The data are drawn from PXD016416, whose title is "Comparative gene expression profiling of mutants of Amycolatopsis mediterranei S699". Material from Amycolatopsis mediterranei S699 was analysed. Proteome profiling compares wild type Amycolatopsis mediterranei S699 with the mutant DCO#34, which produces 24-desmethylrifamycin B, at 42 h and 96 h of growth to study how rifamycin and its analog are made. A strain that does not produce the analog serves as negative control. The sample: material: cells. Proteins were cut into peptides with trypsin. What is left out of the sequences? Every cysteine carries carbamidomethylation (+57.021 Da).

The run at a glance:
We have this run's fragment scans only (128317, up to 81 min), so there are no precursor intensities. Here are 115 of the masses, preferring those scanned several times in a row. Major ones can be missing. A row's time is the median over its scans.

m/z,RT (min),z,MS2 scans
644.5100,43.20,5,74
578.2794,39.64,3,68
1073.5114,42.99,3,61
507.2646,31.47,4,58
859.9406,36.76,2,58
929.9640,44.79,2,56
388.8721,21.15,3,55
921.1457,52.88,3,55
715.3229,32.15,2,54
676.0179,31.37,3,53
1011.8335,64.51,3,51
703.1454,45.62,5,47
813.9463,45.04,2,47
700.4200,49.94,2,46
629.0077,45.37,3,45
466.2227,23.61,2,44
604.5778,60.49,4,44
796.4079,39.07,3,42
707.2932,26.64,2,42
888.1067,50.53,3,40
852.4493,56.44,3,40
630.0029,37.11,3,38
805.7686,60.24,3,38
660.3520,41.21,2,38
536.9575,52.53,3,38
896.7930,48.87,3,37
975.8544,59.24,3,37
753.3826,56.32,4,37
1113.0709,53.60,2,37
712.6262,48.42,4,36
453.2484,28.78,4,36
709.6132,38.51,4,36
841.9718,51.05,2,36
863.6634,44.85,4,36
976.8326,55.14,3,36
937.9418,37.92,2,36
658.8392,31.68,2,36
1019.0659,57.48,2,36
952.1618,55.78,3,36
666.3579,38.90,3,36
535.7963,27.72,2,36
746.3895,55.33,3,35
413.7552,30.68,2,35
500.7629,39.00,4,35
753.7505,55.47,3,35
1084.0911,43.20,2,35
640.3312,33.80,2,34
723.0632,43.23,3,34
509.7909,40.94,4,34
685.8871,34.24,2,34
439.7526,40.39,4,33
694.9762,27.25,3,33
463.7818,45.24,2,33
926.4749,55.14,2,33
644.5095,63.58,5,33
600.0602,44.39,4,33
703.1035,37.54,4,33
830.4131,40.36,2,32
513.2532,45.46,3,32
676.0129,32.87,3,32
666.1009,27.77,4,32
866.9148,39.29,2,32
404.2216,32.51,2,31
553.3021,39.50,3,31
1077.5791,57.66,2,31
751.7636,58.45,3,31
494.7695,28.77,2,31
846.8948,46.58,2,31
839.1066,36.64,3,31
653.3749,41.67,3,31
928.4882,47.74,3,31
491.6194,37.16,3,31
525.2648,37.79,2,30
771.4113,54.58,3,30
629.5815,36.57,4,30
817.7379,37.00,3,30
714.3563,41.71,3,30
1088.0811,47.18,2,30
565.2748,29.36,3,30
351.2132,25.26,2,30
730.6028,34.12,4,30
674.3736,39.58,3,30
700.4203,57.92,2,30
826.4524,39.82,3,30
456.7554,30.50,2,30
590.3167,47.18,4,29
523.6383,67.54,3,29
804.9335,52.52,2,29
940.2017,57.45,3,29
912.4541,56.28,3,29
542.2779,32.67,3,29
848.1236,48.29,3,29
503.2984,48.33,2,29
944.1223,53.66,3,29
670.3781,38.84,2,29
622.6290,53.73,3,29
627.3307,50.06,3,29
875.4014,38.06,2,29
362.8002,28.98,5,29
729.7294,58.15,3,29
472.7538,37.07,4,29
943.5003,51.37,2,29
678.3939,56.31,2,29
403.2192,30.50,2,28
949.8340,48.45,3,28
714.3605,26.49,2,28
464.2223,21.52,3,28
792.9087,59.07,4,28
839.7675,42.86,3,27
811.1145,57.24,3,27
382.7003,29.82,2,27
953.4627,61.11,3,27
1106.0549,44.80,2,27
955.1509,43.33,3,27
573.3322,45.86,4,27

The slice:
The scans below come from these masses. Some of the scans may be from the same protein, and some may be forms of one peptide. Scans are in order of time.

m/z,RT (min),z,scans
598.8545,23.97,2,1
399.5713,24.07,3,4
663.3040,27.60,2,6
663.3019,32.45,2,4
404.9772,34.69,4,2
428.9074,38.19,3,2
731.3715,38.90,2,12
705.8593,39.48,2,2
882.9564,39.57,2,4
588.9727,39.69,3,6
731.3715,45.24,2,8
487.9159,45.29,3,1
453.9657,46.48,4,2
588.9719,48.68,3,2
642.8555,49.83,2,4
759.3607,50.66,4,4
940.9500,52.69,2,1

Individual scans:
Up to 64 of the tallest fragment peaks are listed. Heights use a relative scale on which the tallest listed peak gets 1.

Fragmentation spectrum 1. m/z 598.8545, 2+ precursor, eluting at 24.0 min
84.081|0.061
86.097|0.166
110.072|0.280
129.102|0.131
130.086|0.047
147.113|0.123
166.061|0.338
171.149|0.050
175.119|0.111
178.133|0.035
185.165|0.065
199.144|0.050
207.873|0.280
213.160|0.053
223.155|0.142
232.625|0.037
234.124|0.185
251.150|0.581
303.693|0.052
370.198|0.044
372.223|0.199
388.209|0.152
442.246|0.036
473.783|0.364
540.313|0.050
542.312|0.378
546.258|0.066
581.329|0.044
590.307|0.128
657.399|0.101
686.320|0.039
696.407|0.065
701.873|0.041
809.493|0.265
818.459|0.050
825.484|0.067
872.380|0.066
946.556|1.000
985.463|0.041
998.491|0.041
Top candidate: IHHLRPAPGAK (confidence 99%)
Source protein: Large ribosomal subunit protein uL15 (rplO, A0A9R0NRC2)
Peak labels: 147.11 (y1), 372.22 (y4), 540.31 (y6), 696.41 (y7), 809.49 (y8), 946.56 (y9), 473.78 (y9(2+)), 542.31 (y10(2+)), 251.15 (b2), 388.21 (b3), 657.40 (b5), 825.48 (b7), 129.10 (y1-18), 130.09 (y1-17), 370.20 (b3-18), 223.16 (a2), 84.08 (immonium K-17), 86.10 (immonium L/I), 110.07 (immonium H)

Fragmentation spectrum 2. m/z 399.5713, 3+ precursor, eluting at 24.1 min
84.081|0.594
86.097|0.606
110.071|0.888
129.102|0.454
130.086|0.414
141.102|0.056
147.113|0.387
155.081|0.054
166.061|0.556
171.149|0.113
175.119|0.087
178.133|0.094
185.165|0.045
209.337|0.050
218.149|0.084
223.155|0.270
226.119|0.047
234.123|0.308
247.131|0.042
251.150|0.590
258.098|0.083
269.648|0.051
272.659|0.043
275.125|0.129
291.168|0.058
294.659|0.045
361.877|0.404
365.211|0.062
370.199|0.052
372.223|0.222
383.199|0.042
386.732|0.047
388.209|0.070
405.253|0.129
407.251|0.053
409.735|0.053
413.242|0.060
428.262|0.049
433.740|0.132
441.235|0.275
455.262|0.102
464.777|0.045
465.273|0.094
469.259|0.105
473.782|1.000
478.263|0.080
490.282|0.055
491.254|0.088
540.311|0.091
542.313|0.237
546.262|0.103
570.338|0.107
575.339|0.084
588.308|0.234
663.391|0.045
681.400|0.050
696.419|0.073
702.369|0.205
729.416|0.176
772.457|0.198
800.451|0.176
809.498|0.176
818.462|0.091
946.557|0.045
The same neutral mass as scan 1, at another charge and at about the same time. Recurring here: that scan's y1, y4, y6, y7, y8, y9, y9(2+) and y10(2+).
Top candidate: IHHLRPAPGAK (confidence 99%)
Source protein: Large ribosomal subunit protein uL15 (rplO, A0A9R0NRC2)
Peak labels: 147.11 (y1), 218.15 (y2), 372.22 (y4), 540.31 (y6), 696.42 (y7), 809.50 (y8), 405.25 (y8(2+)), 946.56 (y9), 473.78 (y9(2+)), 542.31 (y10(2+)), 361.88 (y10(3+)), 251.15 (b2), 388.21 (b3), 413.24 (b7(2+)), 490.28 (b9(2+)), 129.10 (y1-18), 130.09 (y1-17), 465.27 (y9-17(2+)), 370.20 (b3-18), 223.16 (a2), 155.08 (int(PG)), 226.12 (int(APG)), 247.13 (int(HH-28)), 275.13 (int(HH)), 407.25 (int(HLR)), 84.08 (immonium K-17), 86.10 (immonium L/I), 110.07 (immonium H)

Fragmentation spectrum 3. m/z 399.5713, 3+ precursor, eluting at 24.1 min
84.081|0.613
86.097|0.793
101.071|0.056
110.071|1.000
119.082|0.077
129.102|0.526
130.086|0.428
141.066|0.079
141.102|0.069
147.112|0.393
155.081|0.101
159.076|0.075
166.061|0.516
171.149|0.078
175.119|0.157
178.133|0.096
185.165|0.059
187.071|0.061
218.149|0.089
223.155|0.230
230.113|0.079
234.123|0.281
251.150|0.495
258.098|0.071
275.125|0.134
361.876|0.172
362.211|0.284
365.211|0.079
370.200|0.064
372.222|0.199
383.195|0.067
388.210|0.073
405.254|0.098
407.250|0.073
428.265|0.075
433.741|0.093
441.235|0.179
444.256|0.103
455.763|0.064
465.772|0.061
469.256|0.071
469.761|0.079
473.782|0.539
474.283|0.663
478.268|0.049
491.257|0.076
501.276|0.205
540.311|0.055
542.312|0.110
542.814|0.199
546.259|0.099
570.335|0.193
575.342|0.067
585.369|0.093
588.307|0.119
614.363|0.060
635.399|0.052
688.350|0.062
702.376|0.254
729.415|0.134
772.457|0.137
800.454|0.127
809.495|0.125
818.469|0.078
The same precursor as scan 2 and at about the same time. Recurring here: that scan's y2, y4, y6, y8, y8(2+), y9(2+), y10(2+) and y10(3+).
Top candidate: IHHLRPAPGAK (confidence 99%)
Source protein: Large ribosomal subunit protein uL15 (rplO, A0A9R0NRC2)
Peak labels: 147.11 (y1), 218.15 (y2), 372.22 (y4), 540.31 (y6), 809.50 (y8), 405.25 (y8(2+)), 473.78 (y9(2+)), 542.31 (y10(2+)), 361.88 (y10(3+)), 251.15 (b2), 388.21 (b3), 129.10 (y1-18), 130.09 (y1-17), 370.20 (b3-18), 223.16 (a2), 407.25 (int(HLR)), 84.08 (immonium K-17), 86.10 (immonium L/I), 110.07 (immonium H)

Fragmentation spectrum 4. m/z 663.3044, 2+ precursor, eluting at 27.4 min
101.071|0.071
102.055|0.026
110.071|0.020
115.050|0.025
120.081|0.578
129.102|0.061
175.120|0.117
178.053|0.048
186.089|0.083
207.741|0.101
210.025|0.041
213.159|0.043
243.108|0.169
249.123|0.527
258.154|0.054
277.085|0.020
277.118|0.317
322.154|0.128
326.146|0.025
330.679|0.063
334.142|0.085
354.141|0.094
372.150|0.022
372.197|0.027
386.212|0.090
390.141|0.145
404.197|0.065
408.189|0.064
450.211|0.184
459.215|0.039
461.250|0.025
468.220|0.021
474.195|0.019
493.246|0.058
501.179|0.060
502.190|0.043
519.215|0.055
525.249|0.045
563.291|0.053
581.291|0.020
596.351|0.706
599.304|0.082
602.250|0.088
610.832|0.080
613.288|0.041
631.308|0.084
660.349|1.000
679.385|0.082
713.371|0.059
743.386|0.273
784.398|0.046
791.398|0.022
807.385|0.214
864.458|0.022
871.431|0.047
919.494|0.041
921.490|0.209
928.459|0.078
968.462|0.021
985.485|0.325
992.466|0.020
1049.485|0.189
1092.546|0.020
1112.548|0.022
Top candidate: FEGGQM[Oxidation]PIQM[Oxidation]R (confidence 99%)
Source protein: Large ribosomal subunit protein uL15 (rplO, A0A9R0NRC2)
Peak labels: 175.12 (y1), 322.15 (y2), 450.21 (y3), 563.29 (y4), 660.35 (y5), 330.68 (y5(2+)), 807.39 (y6), 404.20 (y6(2+)), 468.22 (y7(2+)), 992.47 (y8), 1049.49 (y9), 525.25 (y9(2+)), 277.12 (b2), 334.14 (b3), 519.22 (b5), 258.15 (y2-64), 386.21 (y3-64), 596.35 (y5-64), 743.39 (y6-64), 372.20 (y6-64(2+)), 985.49 (y9-64), 493.25 (y9-64(2+)), 502.19 (b5-17), 249.12 (a2), 115.05 (int(GG)), 243.11 (int(GGQ)), 372.15 (int(EGGQ)), 390.14 (int(GGQM[Oxidation])), 101.07 (immonium Q), 102.06 (immonium E), 120.08 (immonium F)

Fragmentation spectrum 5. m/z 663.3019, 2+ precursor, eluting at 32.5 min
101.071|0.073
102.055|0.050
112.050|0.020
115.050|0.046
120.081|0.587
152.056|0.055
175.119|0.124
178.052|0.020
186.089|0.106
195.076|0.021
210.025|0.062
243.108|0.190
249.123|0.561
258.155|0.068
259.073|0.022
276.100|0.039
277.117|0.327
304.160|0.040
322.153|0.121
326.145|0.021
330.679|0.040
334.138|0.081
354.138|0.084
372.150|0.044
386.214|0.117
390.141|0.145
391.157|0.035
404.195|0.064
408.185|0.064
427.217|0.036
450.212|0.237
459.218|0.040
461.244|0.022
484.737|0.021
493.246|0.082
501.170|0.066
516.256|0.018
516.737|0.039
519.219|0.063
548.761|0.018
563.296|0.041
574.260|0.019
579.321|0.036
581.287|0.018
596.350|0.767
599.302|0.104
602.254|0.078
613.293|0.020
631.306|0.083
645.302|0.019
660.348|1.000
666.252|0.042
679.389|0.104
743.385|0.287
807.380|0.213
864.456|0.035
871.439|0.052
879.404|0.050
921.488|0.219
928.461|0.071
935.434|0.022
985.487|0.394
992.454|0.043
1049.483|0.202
Same precursor as scan 4, but 5 min later. The peaks in common include that scan's y3, y4, y5, y5(2+), y6, y6(2+), y8 and y9.
Top candidate: FEGGQM[Oxidation]PIQM[Oxidation]R (confidence 99%)
Source protein: Large ribosomal subunit protein uL15 (rplO, A0A9R0NRC2)
Peak labels: 175.12 (y1), 322.15 (y2), 450.21 (y3), 563.30 (y4), 660.35 (y5), 330.68 (y5(2+)), 807.38 (y6), 404.20 (y6(2+)), 935.43 (y7), 992.45 (y8), 1049.48 (y9), 277.12 (b2), 334.14 (b3), 391.16 (b4), 519.22 (b5), 666.25 (b6), 258.16 (y2-64), 386.21 (y3-64), 596.35 (y5-64), 743.39 (y6-64), 871.44 (y7-64), 928.46 (y8-64), 985.49 (y9-64), 516.74 (y9-17(2+)), 602.25 (b6-64), 249.12 (a2), 115.05 (int(GG)), 243.11 (int(GGQ)), 276.10 (int(QM[Oxidation])), 372.15 (int(EGGQ)), 390.14 (int(GGQM[Oxidation])), 101.07 (immonium Q), 102.06 (immonium E), 120.08 (immonium F)

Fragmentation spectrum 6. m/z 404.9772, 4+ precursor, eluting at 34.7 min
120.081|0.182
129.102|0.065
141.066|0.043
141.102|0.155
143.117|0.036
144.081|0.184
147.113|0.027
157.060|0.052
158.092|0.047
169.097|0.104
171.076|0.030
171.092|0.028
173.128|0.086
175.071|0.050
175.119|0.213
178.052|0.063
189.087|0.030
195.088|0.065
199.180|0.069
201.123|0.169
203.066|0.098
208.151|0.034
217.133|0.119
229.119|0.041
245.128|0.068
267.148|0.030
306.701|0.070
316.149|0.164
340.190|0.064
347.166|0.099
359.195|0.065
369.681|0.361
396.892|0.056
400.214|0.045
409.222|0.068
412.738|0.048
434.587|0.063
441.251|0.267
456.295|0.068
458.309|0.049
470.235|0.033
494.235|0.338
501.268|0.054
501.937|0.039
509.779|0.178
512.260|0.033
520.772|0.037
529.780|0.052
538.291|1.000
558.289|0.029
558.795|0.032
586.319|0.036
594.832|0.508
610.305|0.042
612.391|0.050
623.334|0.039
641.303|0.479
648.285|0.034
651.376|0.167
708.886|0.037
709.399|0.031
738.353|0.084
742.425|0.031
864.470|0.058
Top candidate: ISDLIGHGPDRPALR (confidence 99%)
Source protein: Beta-lactamase class B (RAM_31190, A0A9R0UBG7)
Peak labels: 175.12 (y1), 456.30 (y4), 612.39 (y5), 306.70 (y5(2+)), 412.74 (y7(2+)), 441.25 (y8(2+)), 509.78 (y9(2+)), 340.19 (y9(3+)), 538.29 (y10(2+)), 359.20 (y10(3+)), 594.83 (y11(2+)), 396.89 (y11(3+)), 651.38 (y12(2+)), 434.59 (y12(3+)), 708.89 (y13(2+)), 501.94 (y14(3+)), 201.12 (b2), 316.15 (b3), 158.09 (y1-17), 709.40 (y6-18), 864.47 (y8-17), 501.27 (y9-17(2+)), 529.78 (y10-17(2+)), 586.32 (y11-17(2+)), 173.13 (a2), 175.07 (int(SD-28)), 195.09 (int(GH)), 203.07 (int(SD)), 229.12 (int(DL))
Probably mixed in: APFFGDR (2+), giving 169.10 (b2), 347.17 (y3), 494.24 (y4), 641.30 (y5), 738.35 (y6)

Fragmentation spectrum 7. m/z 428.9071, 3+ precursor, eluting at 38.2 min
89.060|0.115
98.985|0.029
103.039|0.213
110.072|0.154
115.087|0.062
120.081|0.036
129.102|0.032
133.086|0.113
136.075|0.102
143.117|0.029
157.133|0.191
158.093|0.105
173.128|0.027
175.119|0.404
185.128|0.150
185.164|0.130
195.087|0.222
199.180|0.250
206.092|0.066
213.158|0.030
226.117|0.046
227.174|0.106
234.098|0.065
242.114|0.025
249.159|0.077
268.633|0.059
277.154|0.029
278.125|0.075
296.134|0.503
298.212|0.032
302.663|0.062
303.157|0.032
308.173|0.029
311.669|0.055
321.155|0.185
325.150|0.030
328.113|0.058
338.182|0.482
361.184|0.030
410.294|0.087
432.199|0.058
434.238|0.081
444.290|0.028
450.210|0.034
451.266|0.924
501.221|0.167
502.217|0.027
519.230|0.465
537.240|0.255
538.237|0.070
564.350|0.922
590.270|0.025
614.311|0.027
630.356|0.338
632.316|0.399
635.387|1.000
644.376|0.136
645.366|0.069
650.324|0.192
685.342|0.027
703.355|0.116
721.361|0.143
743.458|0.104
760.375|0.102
Top candidate: GHTPGSIALLYR (confidence 99%)
Source protein: Beta-lactamase class B (RAM_31190, A0A9R0UBG7)
Peak labels: 175.12 (y1), 338.18 (y2), 451.27 (y3), 564.35 (y4), 635.39 (y5), 195.09 (b2), 296.13 (b3), 450.21 (b5), 537.24 (b6), 650.32 (b7), 721.36 (b8), 361.18 (b8(2+)), 158.09 (y1-17), 321.16 (y2-17), 434.24 (y3-17), 278.13 (b3-18), 432.20 (b5-18), 519.23 (b6-18), 632.32 (b7-18), 703.36 (b8-18), 157.13 (int(IA-28)), 185.13 (int(IA)), 199.18 (int(LL-28)), 227.17 (int(LL)), 242.11 (int(PGS)), 249.16 (int(LY-28)), 277.15 (int(LY)), 298.21 (int(IAL)), 110.07 (immonium H), 136.08 (immonium Y)

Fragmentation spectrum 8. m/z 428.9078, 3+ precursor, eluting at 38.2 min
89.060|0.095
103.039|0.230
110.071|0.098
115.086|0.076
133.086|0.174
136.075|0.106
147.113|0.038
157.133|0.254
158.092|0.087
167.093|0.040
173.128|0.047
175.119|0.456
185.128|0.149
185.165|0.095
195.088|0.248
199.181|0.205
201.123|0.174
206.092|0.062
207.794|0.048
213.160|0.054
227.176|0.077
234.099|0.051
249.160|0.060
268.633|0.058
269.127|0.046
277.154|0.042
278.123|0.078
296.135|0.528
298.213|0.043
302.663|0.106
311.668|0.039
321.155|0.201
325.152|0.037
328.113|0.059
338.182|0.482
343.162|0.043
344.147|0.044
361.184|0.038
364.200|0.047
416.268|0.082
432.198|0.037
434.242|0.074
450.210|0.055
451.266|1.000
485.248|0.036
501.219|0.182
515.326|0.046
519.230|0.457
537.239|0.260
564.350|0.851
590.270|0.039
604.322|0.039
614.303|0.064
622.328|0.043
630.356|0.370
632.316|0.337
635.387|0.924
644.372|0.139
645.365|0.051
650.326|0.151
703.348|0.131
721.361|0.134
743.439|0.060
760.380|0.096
The same precursor as scan 7 and at about the same time. Shared peaks include that scan's b7, b8, b8(2+), y1, y2, y3, y4 and y5.
Top candidate: GHTPGSIALLYR (confidence 99%)
Source protein: Beta-lactamase class B (RAM_31190, A0A9R0UBG7)
Peak labels: 175.12 (y1), 338.18 (y2), 451.27 (y3), 564.35 (y4), 635.39 (y5), 195.09 (b2), 296.14 (b3), 450.21 (b5), 537.24 (b6), 269.13 (b6(2+)), 650.33 (b7), 721.36 (b8), 361.18 (b8(2+)), 158.09 (y1-17), 321.16 (y2-17), 434.24 (y3-17), 278.12 (b3-18), 432.20 (b5-18), 519.23 (b6-18), 632.32 (b7-18), 703.35 (b8-18), 167.09 (a2), 622.33 (a7), 157.13 (int(IA-28)), 173.13 (int(SI-28)), 185.13 (int(IA)), 199.18 (int(LL-28)), 201.12 (int(SI)), 227.18 (int(LL)), 249.16 (int(LY-28)), 277.15 (int(LY)), 298.21 (int(IAL)), 343.16 (int(TPGS)), 110.07 (immonium H), 136.08 (immonium Y)

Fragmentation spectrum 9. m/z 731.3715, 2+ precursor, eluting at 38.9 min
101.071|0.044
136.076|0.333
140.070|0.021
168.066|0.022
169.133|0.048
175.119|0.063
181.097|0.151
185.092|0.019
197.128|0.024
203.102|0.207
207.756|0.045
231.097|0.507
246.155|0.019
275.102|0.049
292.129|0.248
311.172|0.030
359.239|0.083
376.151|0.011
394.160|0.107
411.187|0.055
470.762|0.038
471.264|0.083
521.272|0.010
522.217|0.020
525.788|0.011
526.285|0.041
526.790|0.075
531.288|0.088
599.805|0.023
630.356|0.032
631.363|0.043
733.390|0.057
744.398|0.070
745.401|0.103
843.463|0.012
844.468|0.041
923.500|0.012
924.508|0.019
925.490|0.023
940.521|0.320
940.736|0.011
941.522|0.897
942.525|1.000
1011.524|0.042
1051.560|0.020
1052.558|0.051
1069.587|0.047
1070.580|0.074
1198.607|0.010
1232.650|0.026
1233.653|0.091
Top candidate: TEYQPVNVGDIAR (confidence 99%)
Source protein: Large ribosomal subunit protein uL15 (rplO, A0A9R0NRC2)
Peak labels: 175.12 (y1), 246.16 (y2), 359.24 (y3), 531.29 (y5), 630.36 (y6), 744.40 (y7), 843.46 (y8), 940.52 (y9), 470.76 (y9(2+)), 231.10 (b2), 394.16 (b3), 522.22 (b4), 923.50 (y9-17), 1051.56 (y10-17), 525.79 (y10-18(2+)), 526.29 (y10-17(2+)), 376.15 (b3-18), 203.10 (a2), 311.17 (int(PVN)), 101.07 (immonium Q), 136.08 (immonium Y)

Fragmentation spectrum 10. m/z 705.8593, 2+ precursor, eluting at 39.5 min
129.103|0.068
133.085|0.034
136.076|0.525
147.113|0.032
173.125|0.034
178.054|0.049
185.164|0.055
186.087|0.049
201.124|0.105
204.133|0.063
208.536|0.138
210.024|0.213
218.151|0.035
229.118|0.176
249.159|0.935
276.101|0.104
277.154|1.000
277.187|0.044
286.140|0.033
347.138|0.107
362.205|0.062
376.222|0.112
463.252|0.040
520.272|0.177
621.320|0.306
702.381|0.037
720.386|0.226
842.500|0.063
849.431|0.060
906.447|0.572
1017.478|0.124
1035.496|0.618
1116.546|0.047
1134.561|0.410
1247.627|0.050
Top candidate: YLVEGEVTGTSAGK (confidence 99%)
Source protein: Uncharacterized protein (RAM_46385, A0A9R0P7F6)
Peak labels: 147.11 (y1), 204.13 (y2), 362.21 (y4), 463.25 (y5), 520.27 (y6), 621.32 (y7), 720.39 (y8), 849.43 (y9), 906.45 (y10), 1035.50 (y11), 1134.56 (y12), 277.15 (b2), 376.22 (b3), 129.10 (y1-18), 702.38 (y8-18), 1017.48 (y11-18), 1116.55 (y12-18), 249.16 (a2), 201.12 (int(VT)), 229.12 (int(VE)), 286.14 (int(VEG)), 136.08 (immonium Y)

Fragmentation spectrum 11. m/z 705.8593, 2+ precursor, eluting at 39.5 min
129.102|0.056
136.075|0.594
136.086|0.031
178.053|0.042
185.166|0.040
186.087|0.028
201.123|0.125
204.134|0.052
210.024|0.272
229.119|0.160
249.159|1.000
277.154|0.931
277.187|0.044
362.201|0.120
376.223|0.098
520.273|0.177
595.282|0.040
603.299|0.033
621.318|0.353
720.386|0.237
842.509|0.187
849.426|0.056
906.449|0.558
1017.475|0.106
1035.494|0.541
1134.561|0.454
The same precursor as scan 10 and at about the same time. Recurring here: scan 10's y4, y6, y7, y8, y9, y10, y11 and y12.
Top candidate: YLVEGEVTGTSAGK (confidence 99%)
Source protein: Uncharacterized protein (RAM_46385, A0A9R0P7F6)
Peak labels: 204.13 (y2), 362.20 (y4), 520.27 (y6), 621.32 (y7), 720.39 (y8), 849.43 (y9), 906.45 (y10), 1035.49 (y11), 1134.56 (y12), 277.15 (b2), 376.22 (b3), 129.10 (y1-18), 1017.48 (y11-18), 249.16 (a2), 201.12 (int(VT)), 229.12 (int(VE)), 136.08 (immonium Y)

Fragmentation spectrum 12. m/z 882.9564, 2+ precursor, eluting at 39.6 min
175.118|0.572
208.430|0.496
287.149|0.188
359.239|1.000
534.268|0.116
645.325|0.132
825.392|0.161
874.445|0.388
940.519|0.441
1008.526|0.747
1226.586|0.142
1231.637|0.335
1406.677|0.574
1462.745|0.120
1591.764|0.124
Compared with scan 9, this peptide measures about 303.17 Da heavier. Recurring here: that scan's y1, y3 and y9. Moved by the same mass: that scan's b2 to 534.27 (b4 here), b4 to 825.39 (b6 here).
Top candidate: FRTEYQPVNVGDIAR (confidence 90%)
Source protein: Large ribosomal subunit protein uL15 (rplO, A0A9R0NRC2)
Peak labels: 175.12 (y1), 359.24 (y3), 940.52 (y9), 1231.64 (y11), 534.27 (b4), 825.39 (b6), 1406.68 (b12), 287.15 (b2-17), 874.45 (parent-17(2+))

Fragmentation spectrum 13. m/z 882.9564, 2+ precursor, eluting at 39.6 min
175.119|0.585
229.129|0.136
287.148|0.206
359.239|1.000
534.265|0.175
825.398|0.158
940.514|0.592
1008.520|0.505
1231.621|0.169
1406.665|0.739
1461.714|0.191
The same precursor as scan 12 and at about the same time. Recurring here: that scan's b4, b6, b12, y1, y3, y9 and y11.
Top candidate: FRTEYQPVNVGDIAR (confidence 90%)
Source protein: Large ribosomal subunit protein uL15 (rplO, A0A9R0NRC2)
Peak labels: 175.12 (y1), 359.24 (y3), 940.51 (y9), 1231.62 (y11), 1461.71 (y13), 534.27 (b4), 825.40 (b6), 1406.67 (b12), 229.13 (y2-17), 287.15 (b2-17)

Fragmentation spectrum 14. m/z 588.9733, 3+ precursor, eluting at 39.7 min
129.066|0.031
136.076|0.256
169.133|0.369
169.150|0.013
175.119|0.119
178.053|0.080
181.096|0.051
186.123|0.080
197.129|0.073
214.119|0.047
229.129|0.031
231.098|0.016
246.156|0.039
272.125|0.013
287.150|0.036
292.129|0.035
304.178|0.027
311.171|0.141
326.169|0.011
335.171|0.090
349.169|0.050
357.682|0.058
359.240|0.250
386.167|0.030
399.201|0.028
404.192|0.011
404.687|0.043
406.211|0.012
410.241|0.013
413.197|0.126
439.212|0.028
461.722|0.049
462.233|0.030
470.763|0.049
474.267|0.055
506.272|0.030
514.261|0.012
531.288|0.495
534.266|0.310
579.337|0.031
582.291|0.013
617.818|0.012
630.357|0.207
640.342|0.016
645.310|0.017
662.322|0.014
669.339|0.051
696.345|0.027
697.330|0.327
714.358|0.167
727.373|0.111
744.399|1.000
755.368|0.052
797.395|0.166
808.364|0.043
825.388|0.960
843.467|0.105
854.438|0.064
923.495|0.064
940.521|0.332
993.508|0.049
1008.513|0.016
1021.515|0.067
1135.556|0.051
The same neutral mass as scan 12, at another charge and at about the same time. Recurring here: scan 12's b4, b6, y1, y3 and y9.
Top candidate: FRTEYQPVNVGDIAR (confidence 99%)
Source protein: Large ribosomal subunit protein uL15 (rplO, A0A9R0NRC2)
Peak labels: 175.12 (y1), 246.16 (y2), 359.24 (y3), 474.27 (y4), 531.29 (y5), 630.36 (y6), 744.40 (y7), 843.47 (y8), 940.52 (y9), 470.76 (y9(2+)), 304.18 (b2), 534.27 (b4), 697.33 (b5), 349.17 (b5(2+)), 825.39 (b6), 413.20 (b6(2+)), 461.72 (b7(2+)), 1021.52 (b8), 1135.56 (b9), 617.82 (b10(2+)), 229.13 (y2-17), 514.26 (y5-17), 727.37 (y7-17), 923.50 (y9-17), 287.15 (b2-17), 808.36 (b6-17), 404.19 (b6-18(2+)), 404.69 (b6-17(2+)), 506.27 (a4), 669.34 (a5), 797.40 (a6), 993.51 (a8), 169.13 (int(PV-28)), 186.12 (int(VN-28)), 197.13 (int(PV)), 214.12 (int(VN)), 231.10 (int(TE)), 272.13 (int(VGD)), 292.13 (int(YQ)), 311.17 (int(PVN)), 386.17 (int(NVGD)), 410.24 (int(PVNV)), 582.29 (int(PVNVGD)), 136.08 (immonium Y)

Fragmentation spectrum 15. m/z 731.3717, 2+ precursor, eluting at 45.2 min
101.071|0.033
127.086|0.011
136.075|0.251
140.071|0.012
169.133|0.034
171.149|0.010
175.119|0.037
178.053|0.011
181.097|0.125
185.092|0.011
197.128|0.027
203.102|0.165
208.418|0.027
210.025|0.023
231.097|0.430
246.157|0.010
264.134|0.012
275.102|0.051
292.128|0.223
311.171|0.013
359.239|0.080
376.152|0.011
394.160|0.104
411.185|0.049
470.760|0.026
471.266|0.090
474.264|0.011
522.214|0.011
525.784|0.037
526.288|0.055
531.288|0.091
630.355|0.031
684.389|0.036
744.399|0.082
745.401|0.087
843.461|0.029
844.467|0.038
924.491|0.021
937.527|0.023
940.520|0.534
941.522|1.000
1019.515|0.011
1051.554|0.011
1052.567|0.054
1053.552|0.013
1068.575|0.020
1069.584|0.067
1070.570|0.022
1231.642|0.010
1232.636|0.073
The same precursor as scan 9, but 6 min later. The peaks in common include scan 9's y2, y3, y5, y6, y7, y8, y9 and y9(2+).
Top candidate: TEYQPVNVGDIAR (confidence 99%)
Source protein: Large ribosomal subunit protein uL15 (rplO, A0A9R0NRC2)
Peak labels: 175.12 (y1), 246.16 (y2), 359.24 (y3), 474.26 (y4), 531.29 (y5), 630.36 (y6), 744.40 (y7), 843.46 (y8), 940.52 (y9), 470.76 (y9(2+)), 1068.58 (y10), 1231.64 (y11), 231.10 (b2), 394.16 (b3), 522.21 (b4), 1051.55 (y10-17), 525.78 (y10-18(2+)), 376.15 (b3-18), 203.10 (a2), 169.13 (int(PV-28)), 197.13 (int(PV)), 264.13 (int(YQ-28)), 292.13 (int(YQ)), 311.17 (int(PVN)), 101.07 (immonium Q), 136.08 (immonium Y)

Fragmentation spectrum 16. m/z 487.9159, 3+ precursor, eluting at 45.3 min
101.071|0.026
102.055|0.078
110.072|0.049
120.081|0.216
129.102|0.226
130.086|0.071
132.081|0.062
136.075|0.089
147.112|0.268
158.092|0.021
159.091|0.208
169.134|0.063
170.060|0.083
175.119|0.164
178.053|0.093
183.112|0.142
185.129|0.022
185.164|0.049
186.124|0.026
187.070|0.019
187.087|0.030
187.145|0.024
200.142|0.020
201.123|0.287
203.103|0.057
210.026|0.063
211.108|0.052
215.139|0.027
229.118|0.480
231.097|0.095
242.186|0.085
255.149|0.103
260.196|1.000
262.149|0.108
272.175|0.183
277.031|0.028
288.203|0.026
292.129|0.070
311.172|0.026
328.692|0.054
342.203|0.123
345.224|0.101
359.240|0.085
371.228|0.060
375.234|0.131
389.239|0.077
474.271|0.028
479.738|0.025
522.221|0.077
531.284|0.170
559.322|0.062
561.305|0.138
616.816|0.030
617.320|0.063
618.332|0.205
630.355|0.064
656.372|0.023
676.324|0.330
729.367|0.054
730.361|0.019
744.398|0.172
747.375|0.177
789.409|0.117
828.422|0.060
Same neutral mass as scan 9, at another charge, but 6 min later. Recurring here: that scan's b2, b4, y1, y3, y5, y6 and y7.
Top candidate: TEYQPVNVGDIAR (confidence 90%)
Source protein: Large ribosomal subunit protein uL15 (rplO, A0A9R0NRC2)
Peak labels: 175.12 (y1), 359.24 (y3), 474.27 (y4), 531.28 (y5), 630.36 (y6), 744.40 (y7), 231.10 (b2), 522.22 (b4), 158.09 (y1-17), 203.10 (a2), 101.07 (immonium Q), 102.06 (immonium E), 136.08 (immonium Y)

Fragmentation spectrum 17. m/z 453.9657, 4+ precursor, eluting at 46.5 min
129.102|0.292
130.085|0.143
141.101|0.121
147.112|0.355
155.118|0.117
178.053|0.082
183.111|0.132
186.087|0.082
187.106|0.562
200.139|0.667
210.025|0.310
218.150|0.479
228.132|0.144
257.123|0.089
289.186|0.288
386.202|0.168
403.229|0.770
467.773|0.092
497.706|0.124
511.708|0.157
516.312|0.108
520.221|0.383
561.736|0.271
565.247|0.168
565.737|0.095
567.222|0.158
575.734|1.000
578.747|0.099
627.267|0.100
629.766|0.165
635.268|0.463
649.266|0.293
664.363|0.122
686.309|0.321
Top candidate: no confident match

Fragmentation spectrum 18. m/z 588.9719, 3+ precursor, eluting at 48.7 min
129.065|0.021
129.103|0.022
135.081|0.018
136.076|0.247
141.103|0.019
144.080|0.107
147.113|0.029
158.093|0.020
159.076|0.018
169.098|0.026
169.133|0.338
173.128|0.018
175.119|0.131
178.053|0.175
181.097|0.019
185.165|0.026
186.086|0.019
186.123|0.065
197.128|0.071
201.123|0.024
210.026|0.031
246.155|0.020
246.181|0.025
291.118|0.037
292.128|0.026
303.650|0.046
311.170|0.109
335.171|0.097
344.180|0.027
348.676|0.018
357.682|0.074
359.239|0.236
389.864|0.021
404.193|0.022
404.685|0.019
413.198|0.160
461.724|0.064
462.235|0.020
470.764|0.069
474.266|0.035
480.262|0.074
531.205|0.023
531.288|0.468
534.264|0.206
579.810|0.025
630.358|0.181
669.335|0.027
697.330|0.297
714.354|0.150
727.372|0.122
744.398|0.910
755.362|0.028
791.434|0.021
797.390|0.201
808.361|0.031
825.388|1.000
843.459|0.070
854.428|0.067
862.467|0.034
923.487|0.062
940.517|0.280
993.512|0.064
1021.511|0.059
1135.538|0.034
Same precursor as scan 14, but 9 min later. Recurring here: scan 14's y3, y4, y5, y6, y7, y8, y9 and y9(2+).
Top candidate: FRTEYQPVNVGDIAR (confidence 99%)
Source protein: Large ribosomal subunit protein uL15 (rplO, A0A9R0NRC2)
Peak labels: 175.12 (y1), 246.16 (y2), 359.24 (y3), 474.27 (y4), 531.29 (y5), 630.36 (y6), 744.40 (y7), 843.46 (y8), 940.52 (y9), 470.76 (y9(2+)), 534.26 (b4), 697.33 (b5), 825.39 (b6), 413.20 (b6(2+)), 461.72 (b7(2+)), 1021.51 (b8), 158.09 (y1-17), 727.37 (y7-17), 923.49 (y9-17), 144.08 (b2-17(2+)), 808.36 (b6-17), 404.19 (b6-18(2+)), 404.69 (b6-17(2+)), 669.34 (a5), 797.39 (a6), 993.51 (a8), 169.13 (int(PV-28)), 197.13 (int(PV)), 292.13 (int(YQ)), 311.17 (int(PVN)), 136.08 (immonium Y)

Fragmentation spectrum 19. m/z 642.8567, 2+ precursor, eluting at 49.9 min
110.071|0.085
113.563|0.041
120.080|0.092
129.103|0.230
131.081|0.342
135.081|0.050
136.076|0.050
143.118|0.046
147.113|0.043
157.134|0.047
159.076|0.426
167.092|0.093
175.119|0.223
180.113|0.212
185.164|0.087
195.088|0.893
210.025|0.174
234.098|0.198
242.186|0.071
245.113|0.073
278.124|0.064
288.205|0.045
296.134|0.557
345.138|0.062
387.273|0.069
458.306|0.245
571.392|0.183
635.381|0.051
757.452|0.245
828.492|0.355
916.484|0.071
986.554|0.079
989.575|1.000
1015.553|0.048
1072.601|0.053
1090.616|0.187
Same neutral mass as scan 7, at another charge, but 12 min later. Shared peaks include that scan's b2, b3, y1 and y5.
Top candidate: GHTPGSIALLYR (confidence 90%)
Source protein: Beta-lactamase class B (RAM_31190, A0A9R0UBG7)
Peak labels: 175.12 (y1), 635.38 (y5), 989.58 (y9), 1090.62 (y10), 195.09 (b2), 296.13 (b3), 1072.60 (y10-18), 278.12 (b3-18), 167.09 (a2), 110.07 (immonium H), 136.08 (immonium Y)

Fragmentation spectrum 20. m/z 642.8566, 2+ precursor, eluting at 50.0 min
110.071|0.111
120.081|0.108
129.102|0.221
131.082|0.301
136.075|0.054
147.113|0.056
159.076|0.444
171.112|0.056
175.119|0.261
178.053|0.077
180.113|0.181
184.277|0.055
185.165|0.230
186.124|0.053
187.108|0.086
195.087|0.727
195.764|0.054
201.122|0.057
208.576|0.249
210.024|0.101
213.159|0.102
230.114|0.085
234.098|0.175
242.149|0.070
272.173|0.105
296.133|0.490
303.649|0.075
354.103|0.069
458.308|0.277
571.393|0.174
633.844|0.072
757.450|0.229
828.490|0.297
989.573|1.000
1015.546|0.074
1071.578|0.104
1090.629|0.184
Same precursor as scan 19 and at about the same time. Shared peaks include scan 19's b2, b3, y1, y9 and y10.
Top candidate: GHTPGSIALLYR (confidence 90%)
Source protein: Beta-lactamase class B (RAM_31190, A0A9R0UBG7)
Peak labels: 175.12 (y1), 989.57 (y9), 1090.63 (y10), 195.09 (b2), 296.13 (b3), 633.84 (parent-18(2+)), 201.12 (int(SI)), 110.07 (immonium H), 136.08 (immonium Y)

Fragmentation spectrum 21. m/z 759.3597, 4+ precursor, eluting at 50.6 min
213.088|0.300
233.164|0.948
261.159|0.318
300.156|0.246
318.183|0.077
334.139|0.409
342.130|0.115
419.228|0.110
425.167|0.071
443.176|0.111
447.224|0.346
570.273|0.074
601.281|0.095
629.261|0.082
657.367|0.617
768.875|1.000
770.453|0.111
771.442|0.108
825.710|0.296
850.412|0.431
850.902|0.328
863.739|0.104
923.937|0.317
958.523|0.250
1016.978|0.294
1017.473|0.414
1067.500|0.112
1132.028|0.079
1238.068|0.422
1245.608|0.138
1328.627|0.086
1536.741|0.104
Top candidate: IFGELPDETWFYPGHGDDSTLGAERPK (confidence 99%)
Source protein: Beta-lactamase class B (RAM_31190, A0A9R0UBG7)
Peak labels: 770.45 (y7), 958.52 (y9), 1245.61 (y12), 1536.74 (y15), 768.88 (y15(2+)), 850.41 (y16(2+)), 1016.98 (y18(2+)), 1067.50 (y19(2+)), 1132.03 (y20(2+)), 1238.07 (y22(2+)), 825.71 (y22(3+)), 261.16 (b2), 318.18 (b3), 447.22 (b4), 657.37 (b6), 923.94 (b16(2+)), 233.16 (a2), 419.23 (a4), 213.09 (int(PD)), 300.16 (int(GEL)), 334.14 (int(FGE)), 342.13 (int(PDE)), 443.18 (int(PDET)), 629.26 (int(PDETW)), 1017.47 (y18(2+) 13C)

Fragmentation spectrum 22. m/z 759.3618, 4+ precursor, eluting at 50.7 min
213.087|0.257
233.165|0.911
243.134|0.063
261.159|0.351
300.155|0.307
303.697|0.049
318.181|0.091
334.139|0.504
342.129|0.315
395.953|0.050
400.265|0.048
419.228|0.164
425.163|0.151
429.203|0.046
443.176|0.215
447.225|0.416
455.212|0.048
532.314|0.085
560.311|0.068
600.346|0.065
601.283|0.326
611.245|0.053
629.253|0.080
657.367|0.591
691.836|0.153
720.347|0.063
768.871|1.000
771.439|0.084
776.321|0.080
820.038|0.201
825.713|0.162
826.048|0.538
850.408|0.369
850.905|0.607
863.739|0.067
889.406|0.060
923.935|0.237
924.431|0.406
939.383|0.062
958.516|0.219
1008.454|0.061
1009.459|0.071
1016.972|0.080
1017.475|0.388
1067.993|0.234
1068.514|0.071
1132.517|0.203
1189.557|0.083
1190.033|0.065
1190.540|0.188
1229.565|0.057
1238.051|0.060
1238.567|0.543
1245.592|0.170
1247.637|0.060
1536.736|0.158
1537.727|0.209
Same precursor as scan 21 and at about the same time. Shared peaks include that scan's y9, y12, y15, y15(2+), y16(2+), y18(2+), y22(2+) and y22(3+).
Top candidate: IFGELPDETWFYPGHGDDSTLGAERPK (confidence 99%)
Source protein: Beta-lactamase class B (RAM_31190, A0A9R0UBG7)
Peak labels: 400.27 (y3), 600.35 (y5), 958.52 (y9), 1245.59 (y12), 691.84 (y13(2+)), 720.35 (y14(2+)), 1536.74 (y15), 768.87 (y15(2+)), 850.41 (y16(2+)), 1016.97 (y18(2+)), 1238.05 (y22(2+)), 825.71 (y22(3+)), 261.16 (b2), 318.18 (b3), 447.23 (b4), 560.31 (b5), 657.37 (b6), 923.94 (b16(2+)), 1189.56 (b21(2+)), 1008.45 (y18-17(2+)), 1229.57 (y22-17(2+)), 233.17 (a2), 419.23 (a4), 532.31 (a5), 213.09 (int(PD)), 243.13 (int(EL)), 300.16 (int(GEL)), 334.14 (int(FGE)), 342.13 (int(PDE)), 443.18 (int(PDET)), 455.21 (int(ELPD)), 629.25 (int(PDETW)), 776.32 (int(PDETWF)), 850.91 (y16(2+) 13C), 924.43 (b16(2+) 13C), 1537.73 (y15 13C)

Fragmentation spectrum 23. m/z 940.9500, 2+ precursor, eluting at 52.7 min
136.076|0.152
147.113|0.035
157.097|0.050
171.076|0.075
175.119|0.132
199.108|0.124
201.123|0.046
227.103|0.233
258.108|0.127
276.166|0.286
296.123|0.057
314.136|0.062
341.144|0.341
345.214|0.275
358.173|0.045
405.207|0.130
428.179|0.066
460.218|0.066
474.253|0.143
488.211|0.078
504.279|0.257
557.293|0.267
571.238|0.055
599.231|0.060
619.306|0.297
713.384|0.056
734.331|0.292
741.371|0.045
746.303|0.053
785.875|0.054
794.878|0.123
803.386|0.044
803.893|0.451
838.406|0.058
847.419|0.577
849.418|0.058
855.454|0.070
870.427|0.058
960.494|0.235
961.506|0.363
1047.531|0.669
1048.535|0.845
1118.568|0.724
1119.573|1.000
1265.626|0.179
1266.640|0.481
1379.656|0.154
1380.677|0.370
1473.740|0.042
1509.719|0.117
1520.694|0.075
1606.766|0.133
Top candidate: TSSPENFASLLDDVETR (confidence 99%)
Source protein: Beta-lactamase class B (RAM_31190, A0A9R0UBG7)
Peak labels: 175.12 (y1), 276.17 (y2), 405.21 (y3), 504.28 (y4), 619.31 (y5), 734.33 (y6), 847.42 (y7), 960.49 (y8), 1047.53 (y9), 1118.57 (y10), 1265.63 (y11), 1379.66 (y12), 803.39 (y14(2+)), 794.88 (y14-17(2+)), 838.41 (y15-17(2+)), 171.08 (b2-18), 258.11 (b3-18), 599.23 (b6-17), 746.30 (b7-17), 199.11 (int(PE-28)), 201.12 (int(SL)), 227.10 (int(PE)), 296.12 (int(SPE-18)), 314.14 (int(SPE)), 341.14 (int(PEN)), 428.18 (int(SPEN)), 488.21 (int(PENF)), 1048.54 (y9 13C), 1119.57 (y10 13C)

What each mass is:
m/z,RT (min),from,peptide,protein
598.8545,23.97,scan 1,IHHLRPAPGAK,rplO
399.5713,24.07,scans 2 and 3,IHHLRPAPGAK,rplO
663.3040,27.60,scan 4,FEGGQM[Oxidation]PIQM[Oxidation]R,rplO
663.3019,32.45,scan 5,FEGGQM[Oxidation]PIQM[Oxidation]R,rplO
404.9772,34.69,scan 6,ISDLIGHGPDRPALR,Beta-lactamase class B (A0A9R0UBG7)
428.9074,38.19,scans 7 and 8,GHTPGSIALLYR,Beta-lactamase class B (A0A9R0UBG7)
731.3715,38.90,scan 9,TEYQPVNVGDIAR,rplO
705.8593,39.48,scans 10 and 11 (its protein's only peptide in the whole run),YLVEGEVTGTSAGK,Uncharacterized protein (A0A9R0P7F6) (rests on one peptide)
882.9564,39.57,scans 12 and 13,FRTEYQPVNVGDIAR,rplO
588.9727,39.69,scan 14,FRTEYQPVNVGDIAR,rplO
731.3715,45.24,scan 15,TEYQPVNVGDIAR,rplO
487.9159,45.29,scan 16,TEYQPVNVGDIAR,rplO
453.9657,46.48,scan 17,unknown,-
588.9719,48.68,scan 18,FRTEYQPVNVGDIAR,rplO
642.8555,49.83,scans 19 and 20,GHTPGSIALLYR,Beta-lactamase class B (A0A9R0UBG7)
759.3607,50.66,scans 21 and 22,IFGELPDETWFYPGHGDDSTLGAERPK,Beta-lactamase class B (A0A9R0UBG7)
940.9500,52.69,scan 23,TSSPENFASLLDDVETR,Beta-lactamase class B (A0A9R0UBG7)

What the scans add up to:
- Scans 1, 2, 3, 4, 5, 9, 12, 13, 14, 15, 16 and 18: 4 peptides of Large ribosomal subunit protein uL15 (rplO, A0A9R0NRC2). These scans cover residues 6-16, 50-60 and 71-85 of its 148 residues.
- Scans 6, 7, 8, 19, 20, 21, 22 and 23: 4 peptides of Beta-lactamase class B (RAM_31190, A0A9R0UBG7). These scans cover residues 62-76, 140-151 and 173-216 of its 225 residues.